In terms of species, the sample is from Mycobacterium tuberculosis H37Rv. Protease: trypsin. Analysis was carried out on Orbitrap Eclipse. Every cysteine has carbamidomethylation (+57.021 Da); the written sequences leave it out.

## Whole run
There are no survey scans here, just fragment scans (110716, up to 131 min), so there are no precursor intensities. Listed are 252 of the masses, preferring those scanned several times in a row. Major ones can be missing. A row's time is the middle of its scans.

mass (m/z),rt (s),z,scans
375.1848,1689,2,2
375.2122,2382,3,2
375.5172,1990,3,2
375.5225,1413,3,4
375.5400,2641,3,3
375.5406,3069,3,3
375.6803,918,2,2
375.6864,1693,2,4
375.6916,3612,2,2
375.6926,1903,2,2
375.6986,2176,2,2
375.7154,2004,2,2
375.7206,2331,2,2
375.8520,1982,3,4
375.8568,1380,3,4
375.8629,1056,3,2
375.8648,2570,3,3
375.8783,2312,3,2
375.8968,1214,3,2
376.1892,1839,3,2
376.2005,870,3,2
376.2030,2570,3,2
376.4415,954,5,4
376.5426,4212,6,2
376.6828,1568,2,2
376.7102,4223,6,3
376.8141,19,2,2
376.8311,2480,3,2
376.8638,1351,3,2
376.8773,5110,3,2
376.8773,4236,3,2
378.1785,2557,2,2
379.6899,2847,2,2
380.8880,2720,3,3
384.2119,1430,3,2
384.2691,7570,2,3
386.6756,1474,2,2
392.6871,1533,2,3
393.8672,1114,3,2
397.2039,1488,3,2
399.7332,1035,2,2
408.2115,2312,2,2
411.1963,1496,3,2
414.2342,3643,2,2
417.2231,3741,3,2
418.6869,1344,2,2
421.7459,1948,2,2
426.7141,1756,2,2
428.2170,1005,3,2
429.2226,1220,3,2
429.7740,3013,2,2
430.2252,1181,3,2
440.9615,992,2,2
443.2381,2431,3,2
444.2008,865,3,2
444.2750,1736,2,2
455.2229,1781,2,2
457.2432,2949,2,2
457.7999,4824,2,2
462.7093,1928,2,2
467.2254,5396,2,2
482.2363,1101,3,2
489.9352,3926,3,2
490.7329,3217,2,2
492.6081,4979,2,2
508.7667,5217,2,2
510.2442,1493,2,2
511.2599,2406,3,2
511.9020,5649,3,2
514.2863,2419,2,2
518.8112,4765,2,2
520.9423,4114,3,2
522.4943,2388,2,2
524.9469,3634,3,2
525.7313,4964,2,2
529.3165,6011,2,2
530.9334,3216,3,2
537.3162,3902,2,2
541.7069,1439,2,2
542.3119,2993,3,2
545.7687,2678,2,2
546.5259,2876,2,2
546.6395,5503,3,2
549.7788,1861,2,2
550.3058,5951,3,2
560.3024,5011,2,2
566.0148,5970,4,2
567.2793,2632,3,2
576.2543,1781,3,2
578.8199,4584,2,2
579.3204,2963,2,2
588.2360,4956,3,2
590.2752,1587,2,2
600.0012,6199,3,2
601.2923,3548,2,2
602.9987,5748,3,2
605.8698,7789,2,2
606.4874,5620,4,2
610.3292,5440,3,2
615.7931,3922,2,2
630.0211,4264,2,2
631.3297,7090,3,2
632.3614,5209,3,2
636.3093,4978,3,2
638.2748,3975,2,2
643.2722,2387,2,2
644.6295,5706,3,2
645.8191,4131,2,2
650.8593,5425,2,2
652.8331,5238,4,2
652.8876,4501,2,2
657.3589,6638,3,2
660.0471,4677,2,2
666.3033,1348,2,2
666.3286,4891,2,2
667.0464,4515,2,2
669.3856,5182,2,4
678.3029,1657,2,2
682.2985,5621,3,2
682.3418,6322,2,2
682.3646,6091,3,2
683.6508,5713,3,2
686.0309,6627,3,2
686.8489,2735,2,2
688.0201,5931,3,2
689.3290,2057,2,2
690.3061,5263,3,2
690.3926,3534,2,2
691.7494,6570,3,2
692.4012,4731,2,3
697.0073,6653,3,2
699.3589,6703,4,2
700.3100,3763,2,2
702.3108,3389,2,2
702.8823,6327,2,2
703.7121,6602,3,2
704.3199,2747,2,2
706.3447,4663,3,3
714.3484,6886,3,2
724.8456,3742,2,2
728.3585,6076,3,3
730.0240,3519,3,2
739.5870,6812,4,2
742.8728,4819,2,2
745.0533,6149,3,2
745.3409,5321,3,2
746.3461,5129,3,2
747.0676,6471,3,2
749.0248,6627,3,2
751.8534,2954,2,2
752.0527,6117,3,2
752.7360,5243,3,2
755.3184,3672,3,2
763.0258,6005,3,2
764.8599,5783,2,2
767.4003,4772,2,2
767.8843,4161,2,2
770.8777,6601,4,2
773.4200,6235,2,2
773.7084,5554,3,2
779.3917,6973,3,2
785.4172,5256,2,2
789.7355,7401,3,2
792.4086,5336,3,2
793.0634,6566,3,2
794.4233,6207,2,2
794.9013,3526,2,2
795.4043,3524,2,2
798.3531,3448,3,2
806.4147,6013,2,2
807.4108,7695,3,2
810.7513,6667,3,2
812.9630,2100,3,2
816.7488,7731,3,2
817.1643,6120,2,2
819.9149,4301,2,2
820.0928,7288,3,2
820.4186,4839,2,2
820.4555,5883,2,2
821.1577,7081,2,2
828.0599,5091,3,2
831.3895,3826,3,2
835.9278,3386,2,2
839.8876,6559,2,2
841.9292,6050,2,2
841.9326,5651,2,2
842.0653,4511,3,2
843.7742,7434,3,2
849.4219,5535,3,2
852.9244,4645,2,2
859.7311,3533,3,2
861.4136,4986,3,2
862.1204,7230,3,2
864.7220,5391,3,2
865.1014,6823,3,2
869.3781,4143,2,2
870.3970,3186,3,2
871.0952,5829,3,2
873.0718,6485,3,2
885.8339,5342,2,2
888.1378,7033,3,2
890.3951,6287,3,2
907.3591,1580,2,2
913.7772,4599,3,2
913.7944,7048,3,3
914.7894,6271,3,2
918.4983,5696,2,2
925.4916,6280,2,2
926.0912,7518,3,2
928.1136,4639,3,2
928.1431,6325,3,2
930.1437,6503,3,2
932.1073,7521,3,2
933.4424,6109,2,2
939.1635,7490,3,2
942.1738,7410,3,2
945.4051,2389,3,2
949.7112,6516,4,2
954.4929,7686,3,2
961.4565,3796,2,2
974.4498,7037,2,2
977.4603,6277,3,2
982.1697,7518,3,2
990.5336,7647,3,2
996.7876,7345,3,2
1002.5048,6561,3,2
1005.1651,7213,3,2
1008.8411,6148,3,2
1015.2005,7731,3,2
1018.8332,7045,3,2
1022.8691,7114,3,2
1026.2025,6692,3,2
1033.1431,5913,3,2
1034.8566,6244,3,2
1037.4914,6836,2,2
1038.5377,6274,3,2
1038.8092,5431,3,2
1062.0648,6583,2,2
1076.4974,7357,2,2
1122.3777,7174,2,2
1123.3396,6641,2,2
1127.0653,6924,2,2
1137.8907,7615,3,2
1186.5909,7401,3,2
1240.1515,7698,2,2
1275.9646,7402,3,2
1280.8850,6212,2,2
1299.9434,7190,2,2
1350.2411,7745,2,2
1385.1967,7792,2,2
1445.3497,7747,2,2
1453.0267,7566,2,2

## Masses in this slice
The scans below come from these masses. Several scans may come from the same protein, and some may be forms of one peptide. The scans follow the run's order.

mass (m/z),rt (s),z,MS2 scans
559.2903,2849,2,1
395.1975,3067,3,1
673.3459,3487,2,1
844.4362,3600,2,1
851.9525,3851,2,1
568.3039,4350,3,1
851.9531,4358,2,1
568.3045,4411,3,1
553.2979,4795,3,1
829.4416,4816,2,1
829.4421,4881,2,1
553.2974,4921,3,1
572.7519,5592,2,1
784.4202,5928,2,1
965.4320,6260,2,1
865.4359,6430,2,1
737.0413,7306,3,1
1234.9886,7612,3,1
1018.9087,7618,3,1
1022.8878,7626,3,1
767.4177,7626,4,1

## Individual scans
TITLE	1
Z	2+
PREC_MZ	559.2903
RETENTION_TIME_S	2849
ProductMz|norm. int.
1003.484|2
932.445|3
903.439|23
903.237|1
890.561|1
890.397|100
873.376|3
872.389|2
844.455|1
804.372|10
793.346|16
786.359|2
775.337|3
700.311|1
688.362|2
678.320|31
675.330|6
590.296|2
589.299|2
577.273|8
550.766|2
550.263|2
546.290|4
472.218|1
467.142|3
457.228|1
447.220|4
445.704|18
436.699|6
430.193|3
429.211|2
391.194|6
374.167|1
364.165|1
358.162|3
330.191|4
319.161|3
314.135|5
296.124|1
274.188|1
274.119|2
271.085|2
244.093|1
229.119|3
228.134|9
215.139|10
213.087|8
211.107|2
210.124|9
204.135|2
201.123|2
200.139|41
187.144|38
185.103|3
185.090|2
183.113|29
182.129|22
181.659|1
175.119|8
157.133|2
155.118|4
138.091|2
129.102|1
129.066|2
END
Interpretation: TIVEEVQDGK - almost certain
Protein: Keratin, type I cytoskeletal 17 (KRT17, Q04695, Homo sapiens) (or a close relative), a common contaminant
Identified fragments: 129.102 y1-H2O, 187.144 a2, 204.135 y2, 215.139 b2, 319.161 y3, 358.162 VEE internal, 429.211 y4-H2O, 430.193 y4-NH3, 447.220 y4, 457.228 VEEV internal, 546.290 y5, 675.330 y6, 786.359 y7-H2O, 804.372 y7, 903.439 y8

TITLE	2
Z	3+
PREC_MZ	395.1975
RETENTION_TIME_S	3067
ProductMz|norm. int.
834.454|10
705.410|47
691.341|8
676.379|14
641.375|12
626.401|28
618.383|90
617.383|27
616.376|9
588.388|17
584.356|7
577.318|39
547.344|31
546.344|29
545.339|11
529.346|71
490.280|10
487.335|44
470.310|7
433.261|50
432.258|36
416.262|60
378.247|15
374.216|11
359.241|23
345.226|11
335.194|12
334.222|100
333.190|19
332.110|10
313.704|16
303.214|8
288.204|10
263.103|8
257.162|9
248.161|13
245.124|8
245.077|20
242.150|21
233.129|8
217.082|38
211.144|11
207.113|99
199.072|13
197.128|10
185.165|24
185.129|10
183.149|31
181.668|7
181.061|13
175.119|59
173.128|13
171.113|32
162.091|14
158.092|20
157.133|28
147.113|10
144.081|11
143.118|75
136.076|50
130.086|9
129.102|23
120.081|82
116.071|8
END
Interpretation: SFDESMALRK - almost certain
Protein: Ferredoxin reductase (Rv0688, P95034)
Identified fragments: 120.081 imm. F, 129.102 y1-H2O, 130.086 y1-NH3, 147.113 y1, 207.113 a2, 303.214 y2, 332.110 DES internal, 470.310 y4-NH3, 487.335 y4, 618.383 y5, 705.410 y6, 834.454 y7

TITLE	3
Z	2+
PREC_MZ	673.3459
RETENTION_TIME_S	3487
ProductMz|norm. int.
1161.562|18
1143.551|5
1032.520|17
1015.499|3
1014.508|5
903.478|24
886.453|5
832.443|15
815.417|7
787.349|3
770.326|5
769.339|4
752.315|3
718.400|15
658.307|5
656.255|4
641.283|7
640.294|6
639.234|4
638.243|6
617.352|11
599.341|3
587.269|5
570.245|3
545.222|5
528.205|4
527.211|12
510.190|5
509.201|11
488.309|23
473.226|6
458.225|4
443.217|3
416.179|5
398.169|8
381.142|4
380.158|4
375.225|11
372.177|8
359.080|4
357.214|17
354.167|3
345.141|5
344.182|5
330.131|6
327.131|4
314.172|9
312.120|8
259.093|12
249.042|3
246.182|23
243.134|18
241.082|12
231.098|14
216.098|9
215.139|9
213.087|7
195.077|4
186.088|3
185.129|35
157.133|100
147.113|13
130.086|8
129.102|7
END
Interpretation: ALEEANTELEVK - almost certain
Protein: Keratin, type I cytoskeletal 17 (KRT17, Q04695, Homo sapiens) (or a close relative), a common contaminant
Identified fragments: 129.102 y1-H2O, 130.086 y1-NH3, 147.113 y1, 157.133 a2, 185.129 b2, 186.088 AN internal, 213.087 TE-H2O internal, 215.139 LE-CO internal, 216.098 NT internal, 231.098 TE internal, 241.082 EE-H2O internal, 243.134 LE internal, 246.182 y2, 259.093 EE internal, 312.120 EEA-H2O internal, 314.172 b3, 327.131 NTE-H2O internal, 330.131 EEA internal, 344.182 TEL internal, 345.141 NTE internal, 354.167 LEE-H2O internal, 357.214 y3-H2O, 372.177 LEE internal, 375.225 y3, 416.179 EANT internal, 443.217 b4, 458.225 NTEL internal, 473.226 TELE internal, 488.309 y4, 599.341 y5-H2O, 617.352 y5, 718.400 y6, 815.417 y7-NH3, 832.443 y7, 886.453 y8-NH3, 903.478 y8, 1014.508 y9-H2O, 1015.499 y9-NH3, 1032.520 y9, 1143.551 y10-H2O, 1161.562 y10

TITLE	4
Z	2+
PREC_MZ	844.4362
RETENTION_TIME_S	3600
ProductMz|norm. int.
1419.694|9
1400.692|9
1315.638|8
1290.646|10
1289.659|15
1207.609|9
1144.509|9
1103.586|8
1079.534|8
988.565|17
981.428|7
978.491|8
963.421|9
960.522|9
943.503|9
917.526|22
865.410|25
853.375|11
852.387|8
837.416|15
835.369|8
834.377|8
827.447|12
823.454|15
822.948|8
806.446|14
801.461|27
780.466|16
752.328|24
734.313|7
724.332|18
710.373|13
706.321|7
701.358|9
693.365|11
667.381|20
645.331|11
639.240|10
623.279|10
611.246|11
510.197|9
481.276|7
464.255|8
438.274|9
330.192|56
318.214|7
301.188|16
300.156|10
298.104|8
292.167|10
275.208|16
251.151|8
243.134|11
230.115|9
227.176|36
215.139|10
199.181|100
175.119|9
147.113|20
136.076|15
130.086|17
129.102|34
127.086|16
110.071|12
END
Interpretation: [Carbamyl]-LLEGEDAHLTQYKK - less likely; else LLEGEDAHLTQYK[Carbamyl]K - less likely
The site of the modification is ambiguous.
Protein: Keratin, type I cytoskeletal 17 (KRT17, Q04695, Homo sapiens) (or a close relative), a common contaminant, if the peptide is right
Identified fragments for the first candidate: 110.071 imm. H, 129.102 a1, 130.086 y1-NH3, 136.076 imm. Y, 147.113 y1, 275.208 y2, 300.156 LEG internal, 438.274 y3, 645.331 y11(2+), 667.381 y5, 780.466 y6, 917.526 y7, 988.565 y8, 1103.586 y9, 1289.659 y11, 1400.692 y12-H2O

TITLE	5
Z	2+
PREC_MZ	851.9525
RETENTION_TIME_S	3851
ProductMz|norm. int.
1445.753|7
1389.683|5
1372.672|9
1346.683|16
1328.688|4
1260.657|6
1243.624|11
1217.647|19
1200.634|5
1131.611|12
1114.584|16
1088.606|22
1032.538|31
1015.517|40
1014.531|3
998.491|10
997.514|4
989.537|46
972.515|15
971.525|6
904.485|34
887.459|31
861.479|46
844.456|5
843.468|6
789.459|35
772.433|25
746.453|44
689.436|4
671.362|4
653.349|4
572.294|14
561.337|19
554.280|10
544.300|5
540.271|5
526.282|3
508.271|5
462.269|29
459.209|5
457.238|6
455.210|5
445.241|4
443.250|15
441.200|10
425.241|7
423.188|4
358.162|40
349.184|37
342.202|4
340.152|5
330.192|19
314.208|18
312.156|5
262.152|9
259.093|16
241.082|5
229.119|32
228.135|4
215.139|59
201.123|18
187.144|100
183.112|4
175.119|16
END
Interpretation: TIVEEVQDGK[Carbamyl]VISSR - less likely
Protein: Keratin, type I cytoskeletal 17 (KRT17, Q04695, Homo sapiens) (or a close relative), a common contaminant, if the peptide is right
Identified fragments: 175.119 y1, 183.112 IS-H2O internal, 187.144 a2, 201.123 IS internal, 215.139 b2, 228.135 VQ internal, 229.119 VE internal, 241.082 EE-H2O internal, 259.093 EE internal, 262.152 y2, 314.208 b3, 340.152 VEE-H2O internal, 342.202 IVE internal, 349.184 y3, 358.162 VEE internal, 425.241 b4-H2O, 443.250 b4, 445.241 y4-NH3, 462.269 y4, 544.300 a5, 554.280 b5-H2O, 561.337 y5, 572.294 b5, 653.349 b6-H2O, 671.362 b6, 772.433 y7-NH3, 789.459 y7, 887.459 y8-NH3, 904.485 y8, 1014.531 y9-H2O, 1015.517 y9-NH3, 1032.538 y9, 1114.584 y10-NH3, 1131.611 y10, 1243.624 y11-NH3, 1260.657 y11, 1372.672 y12-NH3

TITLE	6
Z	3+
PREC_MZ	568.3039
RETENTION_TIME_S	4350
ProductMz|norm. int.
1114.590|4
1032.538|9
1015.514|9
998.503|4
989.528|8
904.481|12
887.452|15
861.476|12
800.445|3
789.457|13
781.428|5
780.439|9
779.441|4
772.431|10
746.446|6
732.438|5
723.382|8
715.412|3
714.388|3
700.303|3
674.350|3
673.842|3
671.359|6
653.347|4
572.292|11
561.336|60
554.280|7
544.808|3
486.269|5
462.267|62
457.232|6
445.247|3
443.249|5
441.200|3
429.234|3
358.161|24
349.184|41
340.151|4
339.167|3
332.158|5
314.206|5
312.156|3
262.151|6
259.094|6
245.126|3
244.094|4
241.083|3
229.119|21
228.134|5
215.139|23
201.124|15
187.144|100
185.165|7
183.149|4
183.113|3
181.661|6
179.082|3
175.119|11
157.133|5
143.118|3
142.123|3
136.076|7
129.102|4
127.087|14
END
Compared with scan 1, the neutral mass is about 585.32 Da heavier. Recurring here: scan 1's b2. Moved by the same mass: scan 1's y2 to 789.457 (y7 here), y3 to 904.481 (y8 here), y4 to 1032.538 (y9 here).
Interpretation: TIVEEVQDGK[Carbamyl]VISSR - highly likely
Protein: Keratin, type I cytoskeletal 17 (KRT17, Q04695, Homo sapiens) (or a close relative), a common contaminant
Identified fragments: 175.119 y1, 183.113 IS-H2O internal, 187.144 a2, 201.124 IS internal, 215.139 b2, 228.134 VQ internal, 229.119 VE internal, 241.083 EE-H2O internal, 244.094 QD internal, 245.126 y2-NH3, 259.094 EE internal, 262.151 y2, 314.206 b3, 332.158 y3-NH3, 340.151 VEE-H2O internal, 349.184 y3, 358.161 VEE internal, 443.249 b4, 457.232 VEEV internal, 462.267 y4, 554.280 b5-H2O, 561.336 y5, 572.292 b5, 653.347 b6-H2O, 671.359 b6, 715.412 y6-NH3, 732.438 y6, 772.431 y7-NH3, 789.457 y7, 887.452 y8-NH3, 904.481 y8, 1015.514 y9-NH3, 1032.538 y9, 1114.590 y10-NH3

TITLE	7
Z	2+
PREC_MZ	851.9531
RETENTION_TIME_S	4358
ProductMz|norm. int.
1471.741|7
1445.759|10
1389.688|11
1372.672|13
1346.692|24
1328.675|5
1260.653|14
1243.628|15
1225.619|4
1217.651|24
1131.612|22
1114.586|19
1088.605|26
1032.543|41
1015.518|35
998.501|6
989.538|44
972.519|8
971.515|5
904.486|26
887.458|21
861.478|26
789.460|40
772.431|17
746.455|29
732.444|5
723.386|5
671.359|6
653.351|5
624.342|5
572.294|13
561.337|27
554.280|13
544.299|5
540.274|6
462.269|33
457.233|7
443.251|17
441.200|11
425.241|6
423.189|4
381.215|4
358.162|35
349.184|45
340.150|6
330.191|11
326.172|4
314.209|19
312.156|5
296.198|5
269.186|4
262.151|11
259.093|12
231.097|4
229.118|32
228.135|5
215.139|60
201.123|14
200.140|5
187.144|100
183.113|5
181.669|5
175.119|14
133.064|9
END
The same neutral mass as scan 6, in a different charge state and at about the same time. Recurring here: scan 6's y2, y3, y4, y5, y6, y7, y8 and y9.
Interpretation: TIVEEVQDGK[Carbamyl]VISSR - highly likely
Protein: Keratin, type I cytoskeletal 17 (KRT17, Q04695, Homo sapiens) (or a close relative), a common contaminant
Identified fragments: 175.119 y1, 183.113 IS-H2O internal, 187.144 a2, 200.140 VQ-CO internal, 201.123 IS internal, 215.139 b2, 228.135 VQ internal, 229.118 VE internal, 231.097 EE-CO internal, 259.093 EE internal, 262.151 y2, 296.198 b3-H2O, 314.209 b3, 340.150 VEE-H2O internal, 349.184 y3, 358.162 VEE internal, 425.241 b4-H2O, 443.251 b4, 457.233 VEEV internal, 462.269 y4, 544.299 a5, 554.280 b5-H2O, 561.337 y5, 572.294 b5, 653.351 b6-H2O, 671.359 b6, 732.444 y6, 772.431 y7-NH3, 789.460 y7, 887.458 y8-NH3, 904.486 y8, 1015.518 y9-NH3, 1032.543 y9, 1114.586 y10-NH3, 1131.612 y10, 1243.628 y11-NH3, 1260.653 y11, 1372.672 y12-NH3, 1389.688 y12, 1471.741 y13-NH3

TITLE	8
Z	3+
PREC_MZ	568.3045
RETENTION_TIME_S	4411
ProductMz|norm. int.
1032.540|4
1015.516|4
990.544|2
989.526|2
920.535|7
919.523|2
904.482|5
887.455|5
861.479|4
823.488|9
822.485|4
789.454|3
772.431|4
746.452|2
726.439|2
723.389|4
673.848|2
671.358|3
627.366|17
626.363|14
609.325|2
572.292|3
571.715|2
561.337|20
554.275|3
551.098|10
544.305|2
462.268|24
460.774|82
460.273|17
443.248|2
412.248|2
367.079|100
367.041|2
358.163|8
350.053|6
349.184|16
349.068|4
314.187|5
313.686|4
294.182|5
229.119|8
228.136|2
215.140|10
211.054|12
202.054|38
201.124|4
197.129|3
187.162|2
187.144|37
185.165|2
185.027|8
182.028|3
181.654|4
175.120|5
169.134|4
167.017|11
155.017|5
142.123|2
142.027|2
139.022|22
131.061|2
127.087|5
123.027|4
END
Same neutral mass as scan 7, at another charge. Recurring here: scan 7's b6, y1, y3, y4, y5, y7, y8 and y9.
Interpretation: TIVEEVQDGK[Carbamyl]VISSR - highly likely
Protein: Keratin, type I cytoskeletal 17 (KRT17, Q04695, Homo sapiens) (or a close relative), a common contaminant
Identified fragments: 175.120 y1, 187.144 a2, 197.129 b2-H2O, 215.140 b2, 349.184 y3, 358.163 VEE internal, 443.248 b4, 462.268 y4, 544.305 y5-NH3, 554.275 b5-H2O, 561.337 y5, 572.292 b5, 671.358 b6, 772.431 y7-NH3, 789.454 y7, 887.455 y8-NH3, 904.482 y8, 1015.516 y9-NH3, 1032.540 y9

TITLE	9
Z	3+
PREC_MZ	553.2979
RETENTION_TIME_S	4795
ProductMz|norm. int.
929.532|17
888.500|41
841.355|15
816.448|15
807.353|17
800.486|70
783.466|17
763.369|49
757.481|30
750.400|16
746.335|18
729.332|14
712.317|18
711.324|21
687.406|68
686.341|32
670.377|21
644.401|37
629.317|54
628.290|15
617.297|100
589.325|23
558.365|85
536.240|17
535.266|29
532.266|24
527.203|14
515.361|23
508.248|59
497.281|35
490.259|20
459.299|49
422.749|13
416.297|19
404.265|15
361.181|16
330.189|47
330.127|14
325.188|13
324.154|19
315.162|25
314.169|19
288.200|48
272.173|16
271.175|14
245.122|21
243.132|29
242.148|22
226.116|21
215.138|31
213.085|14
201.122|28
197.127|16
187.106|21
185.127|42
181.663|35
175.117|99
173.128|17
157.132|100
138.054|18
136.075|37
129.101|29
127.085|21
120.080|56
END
Relative to scan 3, this peptide measures about 312.19 Da heavier. Recurring here: scan 3's b2 and b3. Moved by the same mass: that scan's y1 to 459.299 (y3 here), y2 to 558.365 (y4 here), y3 to 687.406 (y5 here), y4 to 800.486 (y6 here), y5 to 929.532 (y7 here).
Interpretation: ALEEANTELEVK[Carbamyl]IR - highly likely
Protein: Keratin, type I cytoskeletal 17 (KRT17, Q04695, Homo sapiens) (or a close relative), a common contaminant
Identified fragments: 157.132 a2, 175.117 y1, 185.127 b2, 271.175 y2-NH3, 288.200 y2, 314.169 b3, 330.127 EEA internal, 459.299 y3, 558.365 y4, 628.290 b6, 670.377 y5-NH3, 687.406 y5, 711.324 b7-H2O, 712.317 b7-NH3, 729.332 b7, 783.466 y6-NH3, 800.486 y6, 841.355 b8-NH3, 929.532 y7

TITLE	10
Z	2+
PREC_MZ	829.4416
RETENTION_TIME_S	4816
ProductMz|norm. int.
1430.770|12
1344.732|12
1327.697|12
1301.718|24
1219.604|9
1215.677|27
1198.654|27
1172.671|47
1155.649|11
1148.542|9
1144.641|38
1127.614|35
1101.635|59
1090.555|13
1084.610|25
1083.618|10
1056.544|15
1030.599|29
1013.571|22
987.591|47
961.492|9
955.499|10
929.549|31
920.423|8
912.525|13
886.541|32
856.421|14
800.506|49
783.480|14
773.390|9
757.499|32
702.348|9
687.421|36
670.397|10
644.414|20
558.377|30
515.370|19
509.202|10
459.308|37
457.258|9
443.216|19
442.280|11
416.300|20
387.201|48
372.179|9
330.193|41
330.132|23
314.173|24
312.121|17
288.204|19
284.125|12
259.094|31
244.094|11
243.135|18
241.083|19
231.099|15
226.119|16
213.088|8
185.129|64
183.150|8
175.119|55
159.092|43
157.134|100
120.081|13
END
Same neutral mass as scan 9, in a different charge state and at about the same time. Recurring here: scan 9's b2, b3, y1, y2, y3, y4, y5 and y7.
Interpretation: ALEEANTELEVK[Carbamyl]IR - highly likely
Protein: Keratin, type I cytoskeletal 17 (KRT17, Q04695, Homo sapiens) (or a close relative), a common contaminant
Identified fragments: 157.134 a2, 175.119 y1, 185.129 b2, 213.088 TE-H2O internal, 231.099 TE internal, 241.083 EE-H2O internal, 243.135 LE internal, 259.094 EE internal, 288.204 y2, 312.121 EEA-H2O internal, 314.173 b3, 330.132 EEA internal, 372.179 LEE internal, 442.280 y3-NH3, 443.216 b4, 459.308 y3, 558.377 y4, 670.397 y5-NH3, 687.421 y5, 783.480 y6-NH3, 800.506 y6, 912.525 y7-NH3, 929.549 y7, 1013.571 y8-NH3, 1030.599 y8, 1127.614 y9-NH3, 1144.641 y9, 1198.654 y10-NH3, 1215.677 y10, 1327.697 y11-NH3, 1344.732 y11

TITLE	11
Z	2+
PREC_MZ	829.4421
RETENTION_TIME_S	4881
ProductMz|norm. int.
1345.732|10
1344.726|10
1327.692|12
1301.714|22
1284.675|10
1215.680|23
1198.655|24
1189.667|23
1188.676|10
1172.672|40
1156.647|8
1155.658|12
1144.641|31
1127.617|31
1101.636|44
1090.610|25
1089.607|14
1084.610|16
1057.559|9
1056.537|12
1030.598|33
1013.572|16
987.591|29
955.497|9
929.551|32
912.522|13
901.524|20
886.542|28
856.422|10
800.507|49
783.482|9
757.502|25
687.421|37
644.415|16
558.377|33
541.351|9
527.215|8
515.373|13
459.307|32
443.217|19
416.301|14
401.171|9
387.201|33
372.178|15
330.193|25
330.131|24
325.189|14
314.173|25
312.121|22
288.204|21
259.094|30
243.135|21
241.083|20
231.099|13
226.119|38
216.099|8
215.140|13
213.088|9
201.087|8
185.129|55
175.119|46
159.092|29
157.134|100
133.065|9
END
The same precursor as scan 10. Shared peaks include that scan's y4, y5, y6, y7, y8, y9, y10 and y11.
Interpretation: ALEEANTELEVK[Carbamyl]IR - highly likely
Protein: Keratin, type I cytoskeletal 17 (KRT17, Q04695, Homo sapiens) (or a close relative), a common contaminant
Identified fragments: 157.134 a2, 175.119 y1, 185.129 b2, 201.087 EA internal, 213.088 TE-H2O internal, 215.140 LE-CO internal, 216.099 NT internal, 231.099 TE internal, 241.083 EE-H2O internal, 243.135 LE internal, 259.094 EE internal, 288.204 y2, 312.121 EEA-H2O internal, 314.173 b3, 330.131 EEA internal, 372.178 LEE internal, 443.217 b4, 459.307 y3, 541.351 y4-NH3, 558.377 y4, 687.421 y5, 783.482 y6-NH3, 800.507 y6, 912.522 y7-NH3, 929.551 y7, 1013.572 y8-NH3, 1030.598 y8, 1127.617 y9-NH3, 1144.641 y9, 1198.655 y10-NH3, 1215.680 y10, 1327.692 y11-NH3, 1344.726 y11, 1345.732 y11+i

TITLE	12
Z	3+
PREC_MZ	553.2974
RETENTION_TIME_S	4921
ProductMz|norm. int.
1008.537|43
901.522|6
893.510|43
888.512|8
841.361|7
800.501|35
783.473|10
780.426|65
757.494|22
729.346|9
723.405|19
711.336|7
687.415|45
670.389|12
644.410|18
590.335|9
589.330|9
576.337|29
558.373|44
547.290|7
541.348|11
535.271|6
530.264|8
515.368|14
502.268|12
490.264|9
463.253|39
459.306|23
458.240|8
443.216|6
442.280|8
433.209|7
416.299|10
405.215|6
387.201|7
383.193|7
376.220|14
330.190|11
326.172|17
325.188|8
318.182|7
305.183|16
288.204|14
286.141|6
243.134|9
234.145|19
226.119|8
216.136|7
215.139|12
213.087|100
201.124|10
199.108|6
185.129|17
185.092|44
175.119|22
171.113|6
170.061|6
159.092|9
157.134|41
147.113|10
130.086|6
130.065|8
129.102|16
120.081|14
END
Same neutral mass as scan 11, in a different charge state. The peaks in common include that scan's b2, b4, y1, y2, y3, y4, y5 and y6.
Interpretation: ALEEANTELEVK[Carbamyl]IR - highly likely
Protein: Keratin, type I cytoskeletal 17 (KRT17, Q04695, Homo sapiens) (or a close relative), a common contaminant
Identified fragments: 157.134 a2, 175.119 y1, 185.129 b2, 288.204 y2, 442.280 y3-NH3, 443.216 b4, 459.306 y3, 541.348 y4-NH3, 547.290 parent-H2O(3+), 558.373 y4, 670.389 y5-NH3, 687.415 y5, 711.336 b7-H2O, 729.346 b7, 783.473 y6-NH3, 800.501 y6, 841.361 b8-NH3

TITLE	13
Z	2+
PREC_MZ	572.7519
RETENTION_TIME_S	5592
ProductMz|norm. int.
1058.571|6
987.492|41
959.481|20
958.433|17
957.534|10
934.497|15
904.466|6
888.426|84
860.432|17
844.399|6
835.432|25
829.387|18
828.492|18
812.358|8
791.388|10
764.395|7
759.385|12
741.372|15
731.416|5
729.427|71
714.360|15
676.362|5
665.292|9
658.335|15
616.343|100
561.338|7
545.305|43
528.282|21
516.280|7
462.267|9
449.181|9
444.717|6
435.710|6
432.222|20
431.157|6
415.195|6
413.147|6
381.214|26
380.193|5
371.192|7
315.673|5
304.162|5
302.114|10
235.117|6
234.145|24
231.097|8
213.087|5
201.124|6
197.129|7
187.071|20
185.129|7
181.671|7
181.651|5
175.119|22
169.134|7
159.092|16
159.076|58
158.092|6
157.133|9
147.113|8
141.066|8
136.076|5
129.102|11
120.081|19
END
Interpretation: DAEDWFFSK - almost certain
Protein: Keratin, type I cytoskeletal 17 (KRT17, Q04695, Homo sapiens) (or a close relative), a common contaminant
Identified fragments: 120.081 imm. F, 129.102 y1-H2O, 147.113 y1, 159.076 a2, 159.092 imm. W, 187.071 b2, 234.145 y2, 381.214 y3, 413.147 EDW-H2O internal, 415.195 y6(2+), 431.157 EDW internal, 449.181 DWF internal, 528.282 y4, 714.360 y5, 812.358 y6-NH3, 829.387 y6, 958.433 y7
Likely interfering peptide: MRQEITEVIALQER, 3+, precursor 572.64. Ions: 175.119 y1, 304.162 y2, 432.222 y3, 545.305 y4, 616.343 y5, 658.335 b5, 729.427 y6, 759.385 b6, 828.492 y7, 888.426 b7, 957.534 y8, 987.492 b8

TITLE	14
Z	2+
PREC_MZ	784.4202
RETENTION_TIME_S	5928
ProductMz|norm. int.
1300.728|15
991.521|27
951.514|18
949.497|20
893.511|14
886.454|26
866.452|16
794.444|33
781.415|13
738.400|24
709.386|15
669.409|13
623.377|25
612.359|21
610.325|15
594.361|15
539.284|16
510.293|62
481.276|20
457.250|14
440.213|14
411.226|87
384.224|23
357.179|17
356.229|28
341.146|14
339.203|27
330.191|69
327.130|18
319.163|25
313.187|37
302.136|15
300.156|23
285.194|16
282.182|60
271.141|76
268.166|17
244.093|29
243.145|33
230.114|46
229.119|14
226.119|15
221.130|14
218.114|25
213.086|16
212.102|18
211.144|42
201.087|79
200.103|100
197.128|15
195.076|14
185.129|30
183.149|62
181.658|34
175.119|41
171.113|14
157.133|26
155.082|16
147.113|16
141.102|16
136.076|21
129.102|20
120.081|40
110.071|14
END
Interpretation: IAAGAPIAEVLDQTQA - almost certain
Protein: Ferredoxin reductase (Rv0688, P95034)
Identified fragments: 157.133 a2, 185.129 b2, 200.103 y2-H2O, 201.087 y2-NH3, 218.114 y2, 285.194 a4, 302.136 y3-NH3, 313.187 b4, 319.163 y3, 356.229 a5, 384.224 b5, 481.276 b6, 594.361 b7, 794.444 b9, 893.511 b10

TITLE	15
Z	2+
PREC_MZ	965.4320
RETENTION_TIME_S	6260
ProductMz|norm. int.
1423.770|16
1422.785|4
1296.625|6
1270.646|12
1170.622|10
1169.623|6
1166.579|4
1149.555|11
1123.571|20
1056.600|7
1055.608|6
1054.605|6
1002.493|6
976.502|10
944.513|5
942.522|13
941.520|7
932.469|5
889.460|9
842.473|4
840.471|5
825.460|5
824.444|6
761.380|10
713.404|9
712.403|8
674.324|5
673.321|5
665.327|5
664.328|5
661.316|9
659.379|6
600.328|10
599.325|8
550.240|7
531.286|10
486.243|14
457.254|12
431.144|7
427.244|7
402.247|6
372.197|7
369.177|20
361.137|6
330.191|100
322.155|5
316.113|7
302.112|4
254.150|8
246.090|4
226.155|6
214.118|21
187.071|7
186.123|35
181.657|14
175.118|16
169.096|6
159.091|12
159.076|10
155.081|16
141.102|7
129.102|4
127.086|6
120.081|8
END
Interpretation: no confident match

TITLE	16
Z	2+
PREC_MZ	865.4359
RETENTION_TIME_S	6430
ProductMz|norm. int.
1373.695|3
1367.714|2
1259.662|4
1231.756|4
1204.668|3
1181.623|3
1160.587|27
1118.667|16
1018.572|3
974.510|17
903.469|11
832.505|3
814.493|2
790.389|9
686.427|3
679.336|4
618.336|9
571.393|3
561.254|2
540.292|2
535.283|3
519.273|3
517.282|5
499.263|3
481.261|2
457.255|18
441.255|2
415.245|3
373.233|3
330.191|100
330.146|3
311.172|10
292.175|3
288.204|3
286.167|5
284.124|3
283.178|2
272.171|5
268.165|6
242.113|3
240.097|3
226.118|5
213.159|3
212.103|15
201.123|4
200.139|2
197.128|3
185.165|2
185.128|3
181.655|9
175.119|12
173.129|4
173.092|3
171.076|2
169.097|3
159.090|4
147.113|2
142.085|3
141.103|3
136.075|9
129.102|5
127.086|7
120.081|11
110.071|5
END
Interpretation: TSAPNVWALGDVASWR - almost certain
Protein: Ferredoxin reductase (Rv0688, P95034)
Identified fragments: 159.090 imm. W, 171.076 b2-H2O, 175.119 y1, 242.113 b3-H2O, 311.172 PNV internal, 519.273 y4, 618.336 y5, 790.389 y7, 903.469 y8, 974.510 y9, 1160.587 y10, 1259.662 y11, 1373.695 y12

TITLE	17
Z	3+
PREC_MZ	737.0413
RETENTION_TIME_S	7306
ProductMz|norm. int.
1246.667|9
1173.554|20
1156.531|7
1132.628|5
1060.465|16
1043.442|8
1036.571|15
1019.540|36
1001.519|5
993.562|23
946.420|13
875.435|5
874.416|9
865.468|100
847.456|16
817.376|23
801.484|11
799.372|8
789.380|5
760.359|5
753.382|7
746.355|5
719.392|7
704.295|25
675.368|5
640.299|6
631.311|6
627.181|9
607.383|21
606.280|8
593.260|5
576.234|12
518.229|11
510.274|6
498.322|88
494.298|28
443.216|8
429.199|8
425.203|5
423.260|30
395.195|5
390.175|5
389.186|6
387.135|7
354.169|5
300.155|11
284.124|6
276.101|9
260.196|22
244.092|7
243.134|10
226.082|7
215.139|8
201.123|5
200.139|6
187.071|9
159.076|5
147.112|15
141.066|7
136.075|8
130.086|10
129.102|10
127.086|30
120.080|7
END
Interpretation: ADLEM[Oxidation]QIENLK[Carbamyl]EELAYLK - highly likely
Protein: Keratin, type I cytoskeletal 17 (KRT17, Q04695, Homo sapiens) (or a close relative), a common contaminant
Identified fragments: 129.102 y1-H2O, 130.086 y1-NH3, 136.075 imm. Y, 147.112 y1, 159.076 a2, 187.071 b2, 215.139 LE-CO internal, 226.082 EN-H2O internal, 243.134 LE internal, 244.092 EN internal, 260.196 y2, 276.101 M[Oxidation]Q internal, 300.155 b3, 389.186 M[Oxidation]QI internal, 423.260 y3, 429.199 b4, 443.216 EELA internal, 494.298 y4, 510.274 y8-NH3(2+), 518.229 LEM[Oxidation]Q internal, 576.234 b5, 607.383 y5, 640.299 b6-CH4SO, 704.295 b6, 719.392 y6-NH3, 753.382 b7-CH4SO, 789.380 a7, 799.372 b7-H2O, 817.376 b7, 847.456 y7-H2O, 865.468 y7, 946.420 b8, 1019.540 y8-NH3, 1036.571 y8, 1043.442 b9-NH3, 1060.465 b9, 1132.628 y9-NH3, 1156.531 b10-NH3, 1173.554 b10, 1246.667 y10-NH3

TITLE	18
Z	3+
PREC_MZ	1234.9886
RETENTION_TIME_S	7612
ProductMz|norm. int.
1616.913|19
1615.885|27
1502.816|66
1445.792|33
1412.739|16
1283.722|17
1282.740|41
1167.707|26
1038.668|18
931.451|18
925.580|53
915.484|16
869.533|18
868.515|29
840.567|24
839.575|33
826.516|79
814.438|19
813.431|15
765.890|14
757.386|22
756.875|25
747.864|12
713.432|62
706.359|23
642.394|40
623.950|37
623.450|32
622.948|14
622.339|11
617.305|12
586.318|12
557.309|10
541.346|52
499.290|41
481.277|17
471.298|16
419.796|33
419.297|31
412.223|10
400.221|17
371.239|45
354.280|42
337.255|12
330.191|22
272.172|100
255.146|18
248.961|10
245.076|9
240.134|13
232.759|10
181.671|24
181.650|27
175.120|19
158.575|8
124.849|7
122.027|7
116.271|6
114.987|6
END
Interpretation: LGSAAVSLDTGEQTVTLADGTVLGYDELVIATGLVPR with an M+1 precursor - almost certain
Protein: Ferredoxin reductase (Rv0688, P95034)
Identified fragments: 175.120 y1, 240.134 b3-H2O, 245.076 DE internal, 255.146 y2-NH3, 272.172 y2, 371.239 y3, 400.221 b5, 481.277 b6-H2O, 499.290 b6, 541.346 y5, 586.318 b7, 642.394 y6, 713.432 y7, 814.438 b9, 826.516 y8, 915.484 b10, 925.580 y9, 1038.668 y10, 1167.707 y11, 1282.740 y12, 1445.792 y13, 1502.816 y14, 1615.885 y15

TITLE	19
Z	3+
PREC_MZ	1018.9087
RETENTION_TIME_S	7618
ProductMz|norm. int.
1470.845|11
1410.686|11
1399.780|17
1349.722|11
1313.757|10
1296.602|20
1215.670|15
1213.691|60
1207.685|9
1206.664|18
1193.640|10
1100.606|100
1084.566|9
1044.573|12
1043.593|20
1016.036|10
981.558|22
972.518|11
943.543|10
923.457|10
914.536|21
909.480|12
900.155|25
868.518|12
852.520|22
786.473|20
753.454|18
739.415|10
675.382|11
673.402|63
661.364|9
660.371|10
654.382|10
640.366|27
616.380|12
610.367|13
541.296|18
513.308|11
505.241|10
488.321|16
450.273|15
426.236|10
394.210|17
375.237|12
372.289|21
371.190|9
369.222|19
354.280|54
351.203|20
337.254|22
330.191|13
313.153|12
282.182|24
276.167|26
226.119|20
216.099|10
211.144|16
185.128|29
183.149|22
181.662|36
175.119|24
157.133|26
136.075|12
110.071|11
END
Interpretation: GLGVDVVLVEPQPAPLASVLGEQIGQLVTR - almost certain
Protein: Ferredoxin reductase (Rv0688, P95034)
Identified fragments: 157.133 LA-CO internal, 175.119 y1, 183.149 PL-CO internal, 185.128 LA internal, 211.144 PL internal, 226.119 PQ internal, 276.167 y2, 282.182 APL internal, 375.237 y3, 394.210 PQPA internal, 450.273 PAPLA internal, 488.321 y4, 541.296 b6, 616.380 y5, 640.366 b7, 673.402 y6, 753.454 b8, 786.473 y7, 852.520 b9, 914.536 y8, 981.558 b10, 1043.593 y9, 1100.606 y10, 1206.664 b12, 1213.691 y11, 1399.780 y13, 1470.845 y14

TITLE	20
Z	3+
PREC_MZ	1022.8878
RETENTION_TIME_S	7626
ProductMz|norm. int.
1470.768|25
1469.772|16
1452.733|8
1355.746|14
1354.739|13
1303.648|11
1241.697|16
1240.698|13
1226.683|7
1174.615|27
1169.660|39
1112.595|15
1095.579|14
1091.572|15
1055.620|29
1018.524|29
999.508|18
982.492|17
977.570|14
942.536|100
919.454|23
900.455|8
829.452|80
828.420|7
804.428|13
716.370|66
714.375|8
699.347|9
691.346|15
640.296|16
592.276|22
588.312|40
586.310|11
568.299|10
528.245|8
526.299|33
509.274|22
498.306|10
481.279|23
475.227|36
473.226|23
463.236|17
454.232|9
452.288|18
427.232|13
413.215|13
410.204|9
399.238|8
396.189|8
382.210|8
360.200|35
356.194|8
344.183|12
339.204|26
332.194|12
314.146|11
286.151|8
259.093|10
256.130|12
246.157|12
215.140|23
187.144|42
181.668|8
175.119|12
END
Interpretation: not identified

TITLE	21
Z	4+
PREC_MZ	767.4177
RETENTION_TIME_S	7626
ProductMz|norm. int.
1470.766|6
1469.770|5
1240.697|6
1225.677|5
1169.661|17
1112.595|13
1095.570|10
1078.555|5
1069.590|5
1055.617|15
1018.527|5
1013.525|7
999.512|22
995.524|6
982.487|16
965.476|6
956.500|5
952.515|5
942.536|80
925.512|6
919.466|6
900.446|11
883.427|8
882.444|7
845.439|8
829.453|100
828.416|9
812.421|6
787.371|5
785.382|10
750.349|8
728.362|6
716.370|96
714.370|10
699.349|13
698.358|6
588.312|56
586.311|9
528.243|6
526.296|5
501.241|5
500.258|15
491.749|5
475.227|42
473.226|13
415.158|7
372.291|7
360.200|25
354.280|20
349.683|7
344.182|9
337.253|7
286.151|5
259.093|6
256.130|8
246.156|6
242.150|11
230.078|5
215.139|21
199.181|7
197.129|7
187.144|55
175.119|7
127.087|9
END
Interpretation: TIEELQNK[Carbamyl]ILTATVDNANILLQIDNAR - highly likely
Protein: Keratin, type I cytoskeletal 17 (KRT17, Q04695, Homo sapiens) (or a close relative), a common contaminant
Identified fragments: 175.119 y1, 187.144 a2, 197.129 b2-H2O, 215.139 b2, 230.078 DN internal, 242.150 LQ internal, 246.156 y2, 259.093 EE internal, 286.151 NK[Carbamyl] internal, 344.182 b3, 349.683 y6-H2O(2+), 360.200 y3, 415.158 DNAN internal, 473.226 b4, 475.227 y4, 491.749 b8-NH3(2+), 500.258 b8(2+), 586.311 b5, 588.312 y5, 698.358 y6-H2O, 699.349 y6-NH3, 714.370 b6, 716.370 y6, 812.421 y7-NH3, 828.416 b7, 829.453 y7, 925.512 y8-NH3, 942.536 y8, 982.487 b8-NH3, 999.512 b8, 1055.617 y9, 1095.570 b9-NH3, 1112.595 b9, 1169.661 y10, 1225.677 b10, 1240.697 y11, 1469.770 y13, 1470.766 y13+i

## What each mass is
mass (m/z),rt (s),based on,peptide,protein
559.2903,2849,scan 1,TIVEEVQDGK,"KRT17 of Homo sapiens (or a close relative), a contaminant"
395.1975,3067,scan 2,SFDESMALRK,Ferredoxin reductase (P95034)
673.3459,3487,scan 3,ALEEANTELEVK,"KRT17 of Homo sapiens (or a close relative), a contaminant"
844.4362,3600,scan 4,[Carbamyl]-LLEGEDAHLTQYKK (only a guess),"KRT17 of Homo sapiens (or a close relative), a contaminant, if the peptide is right"
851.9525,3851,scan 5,TIVEEVQDGK[Carbamyl]VISSR (only a guess),"KRT17 of Homo sapiens (or a close relative), a contaminant, if the peptide is right"
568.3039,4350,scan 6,TIVEEVQDGK[Carbamyl]VISSR,"KRT17 of Homo sapiens (or a close relative), a contaminant"
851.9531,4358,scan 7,TIVEEVQDGK[Carbamyl]VISSR,"KRT17 of Homo sapiens (or a close relative), a contaminant"
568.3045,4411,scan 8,TIVEEVQDGK[Carbamyl]VISSR,"KRT17 of Homo sapiens (or a close relative), a contaminant"
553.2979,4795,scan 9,ALEEANTELEVK[Carbamyl]IR,"KRT17 of Homo sapiens (or a close relative), a contaminant"
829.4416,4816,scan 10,ALEEANTELEVK[Carbamyl]IR,"KRT17 of Homo sapiens (or a close relative), a contaminant"
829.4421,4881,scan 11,ALEEANTELEVK[Carbamyl]IR,"KRT17 of Homo sapiens (or a close relative), a contaminant"
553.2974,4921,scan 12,ALEEANTELEVK[Carbamyl]IR,"KRT17 of Homo sapiens (or a close relative), a contaminant"
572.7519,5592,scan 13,DAEDWFFSK,"KRT17 of Homo sapiens (or a close relative), a contaminant"
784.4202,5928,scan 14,IAAGAPIAEVLDQTQA,Ferredoxin reductase (P95034)
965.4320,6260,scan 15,unknown,-
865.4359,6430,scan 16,TSAPNVWALGDVASWR,Ferredoxin reductase (P95034)
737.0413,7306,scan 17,ADLEM[Oxidation]QIENLK[Carbamyl]EELAYLK,"KRT17 of Homo sapiens (or a close relative), a contaminant"
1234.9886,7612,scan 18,LGSAAVSLDTGEQTVTLADGTVLGYDELVIATGLVPR with an M+1 precursor,Ferredoxin reductase (P95034)
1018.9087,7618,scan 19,GLGVDVVLVEPQPAPLASVLGEQIGQLVTR,Ferredoxin reductase (P95034)
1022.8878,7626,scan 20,unknown,-
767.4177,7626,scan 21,TIEELQNK[Carbamyl]ILTATVDNANILLQIDNAR,"KRT17 of Homo sapiens (or a close relative), a contaminant"

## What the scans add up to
- Scans 1, 3, 6, 7, 8, 9, 10, 11, 12, 13, 17 and 21: 7 peptides of Keratin, type I cytoskeletal 17 (KRT17, Q04695, Homo sapiens), a common contaminant. These scans cover residues 104-117, 137-163, 202-219, 270-278 and 410-424 of its 432 residues. Scans 4 and 5 may belong here too.
- Scans 2, 14, 16, 18 and 19: 5 peptides of Ferredoxin reductase (Rv0688, P95034). These scans cover residues 88-124, 140-149, 175-204, 276-291 and 391-406 of its 406 residues.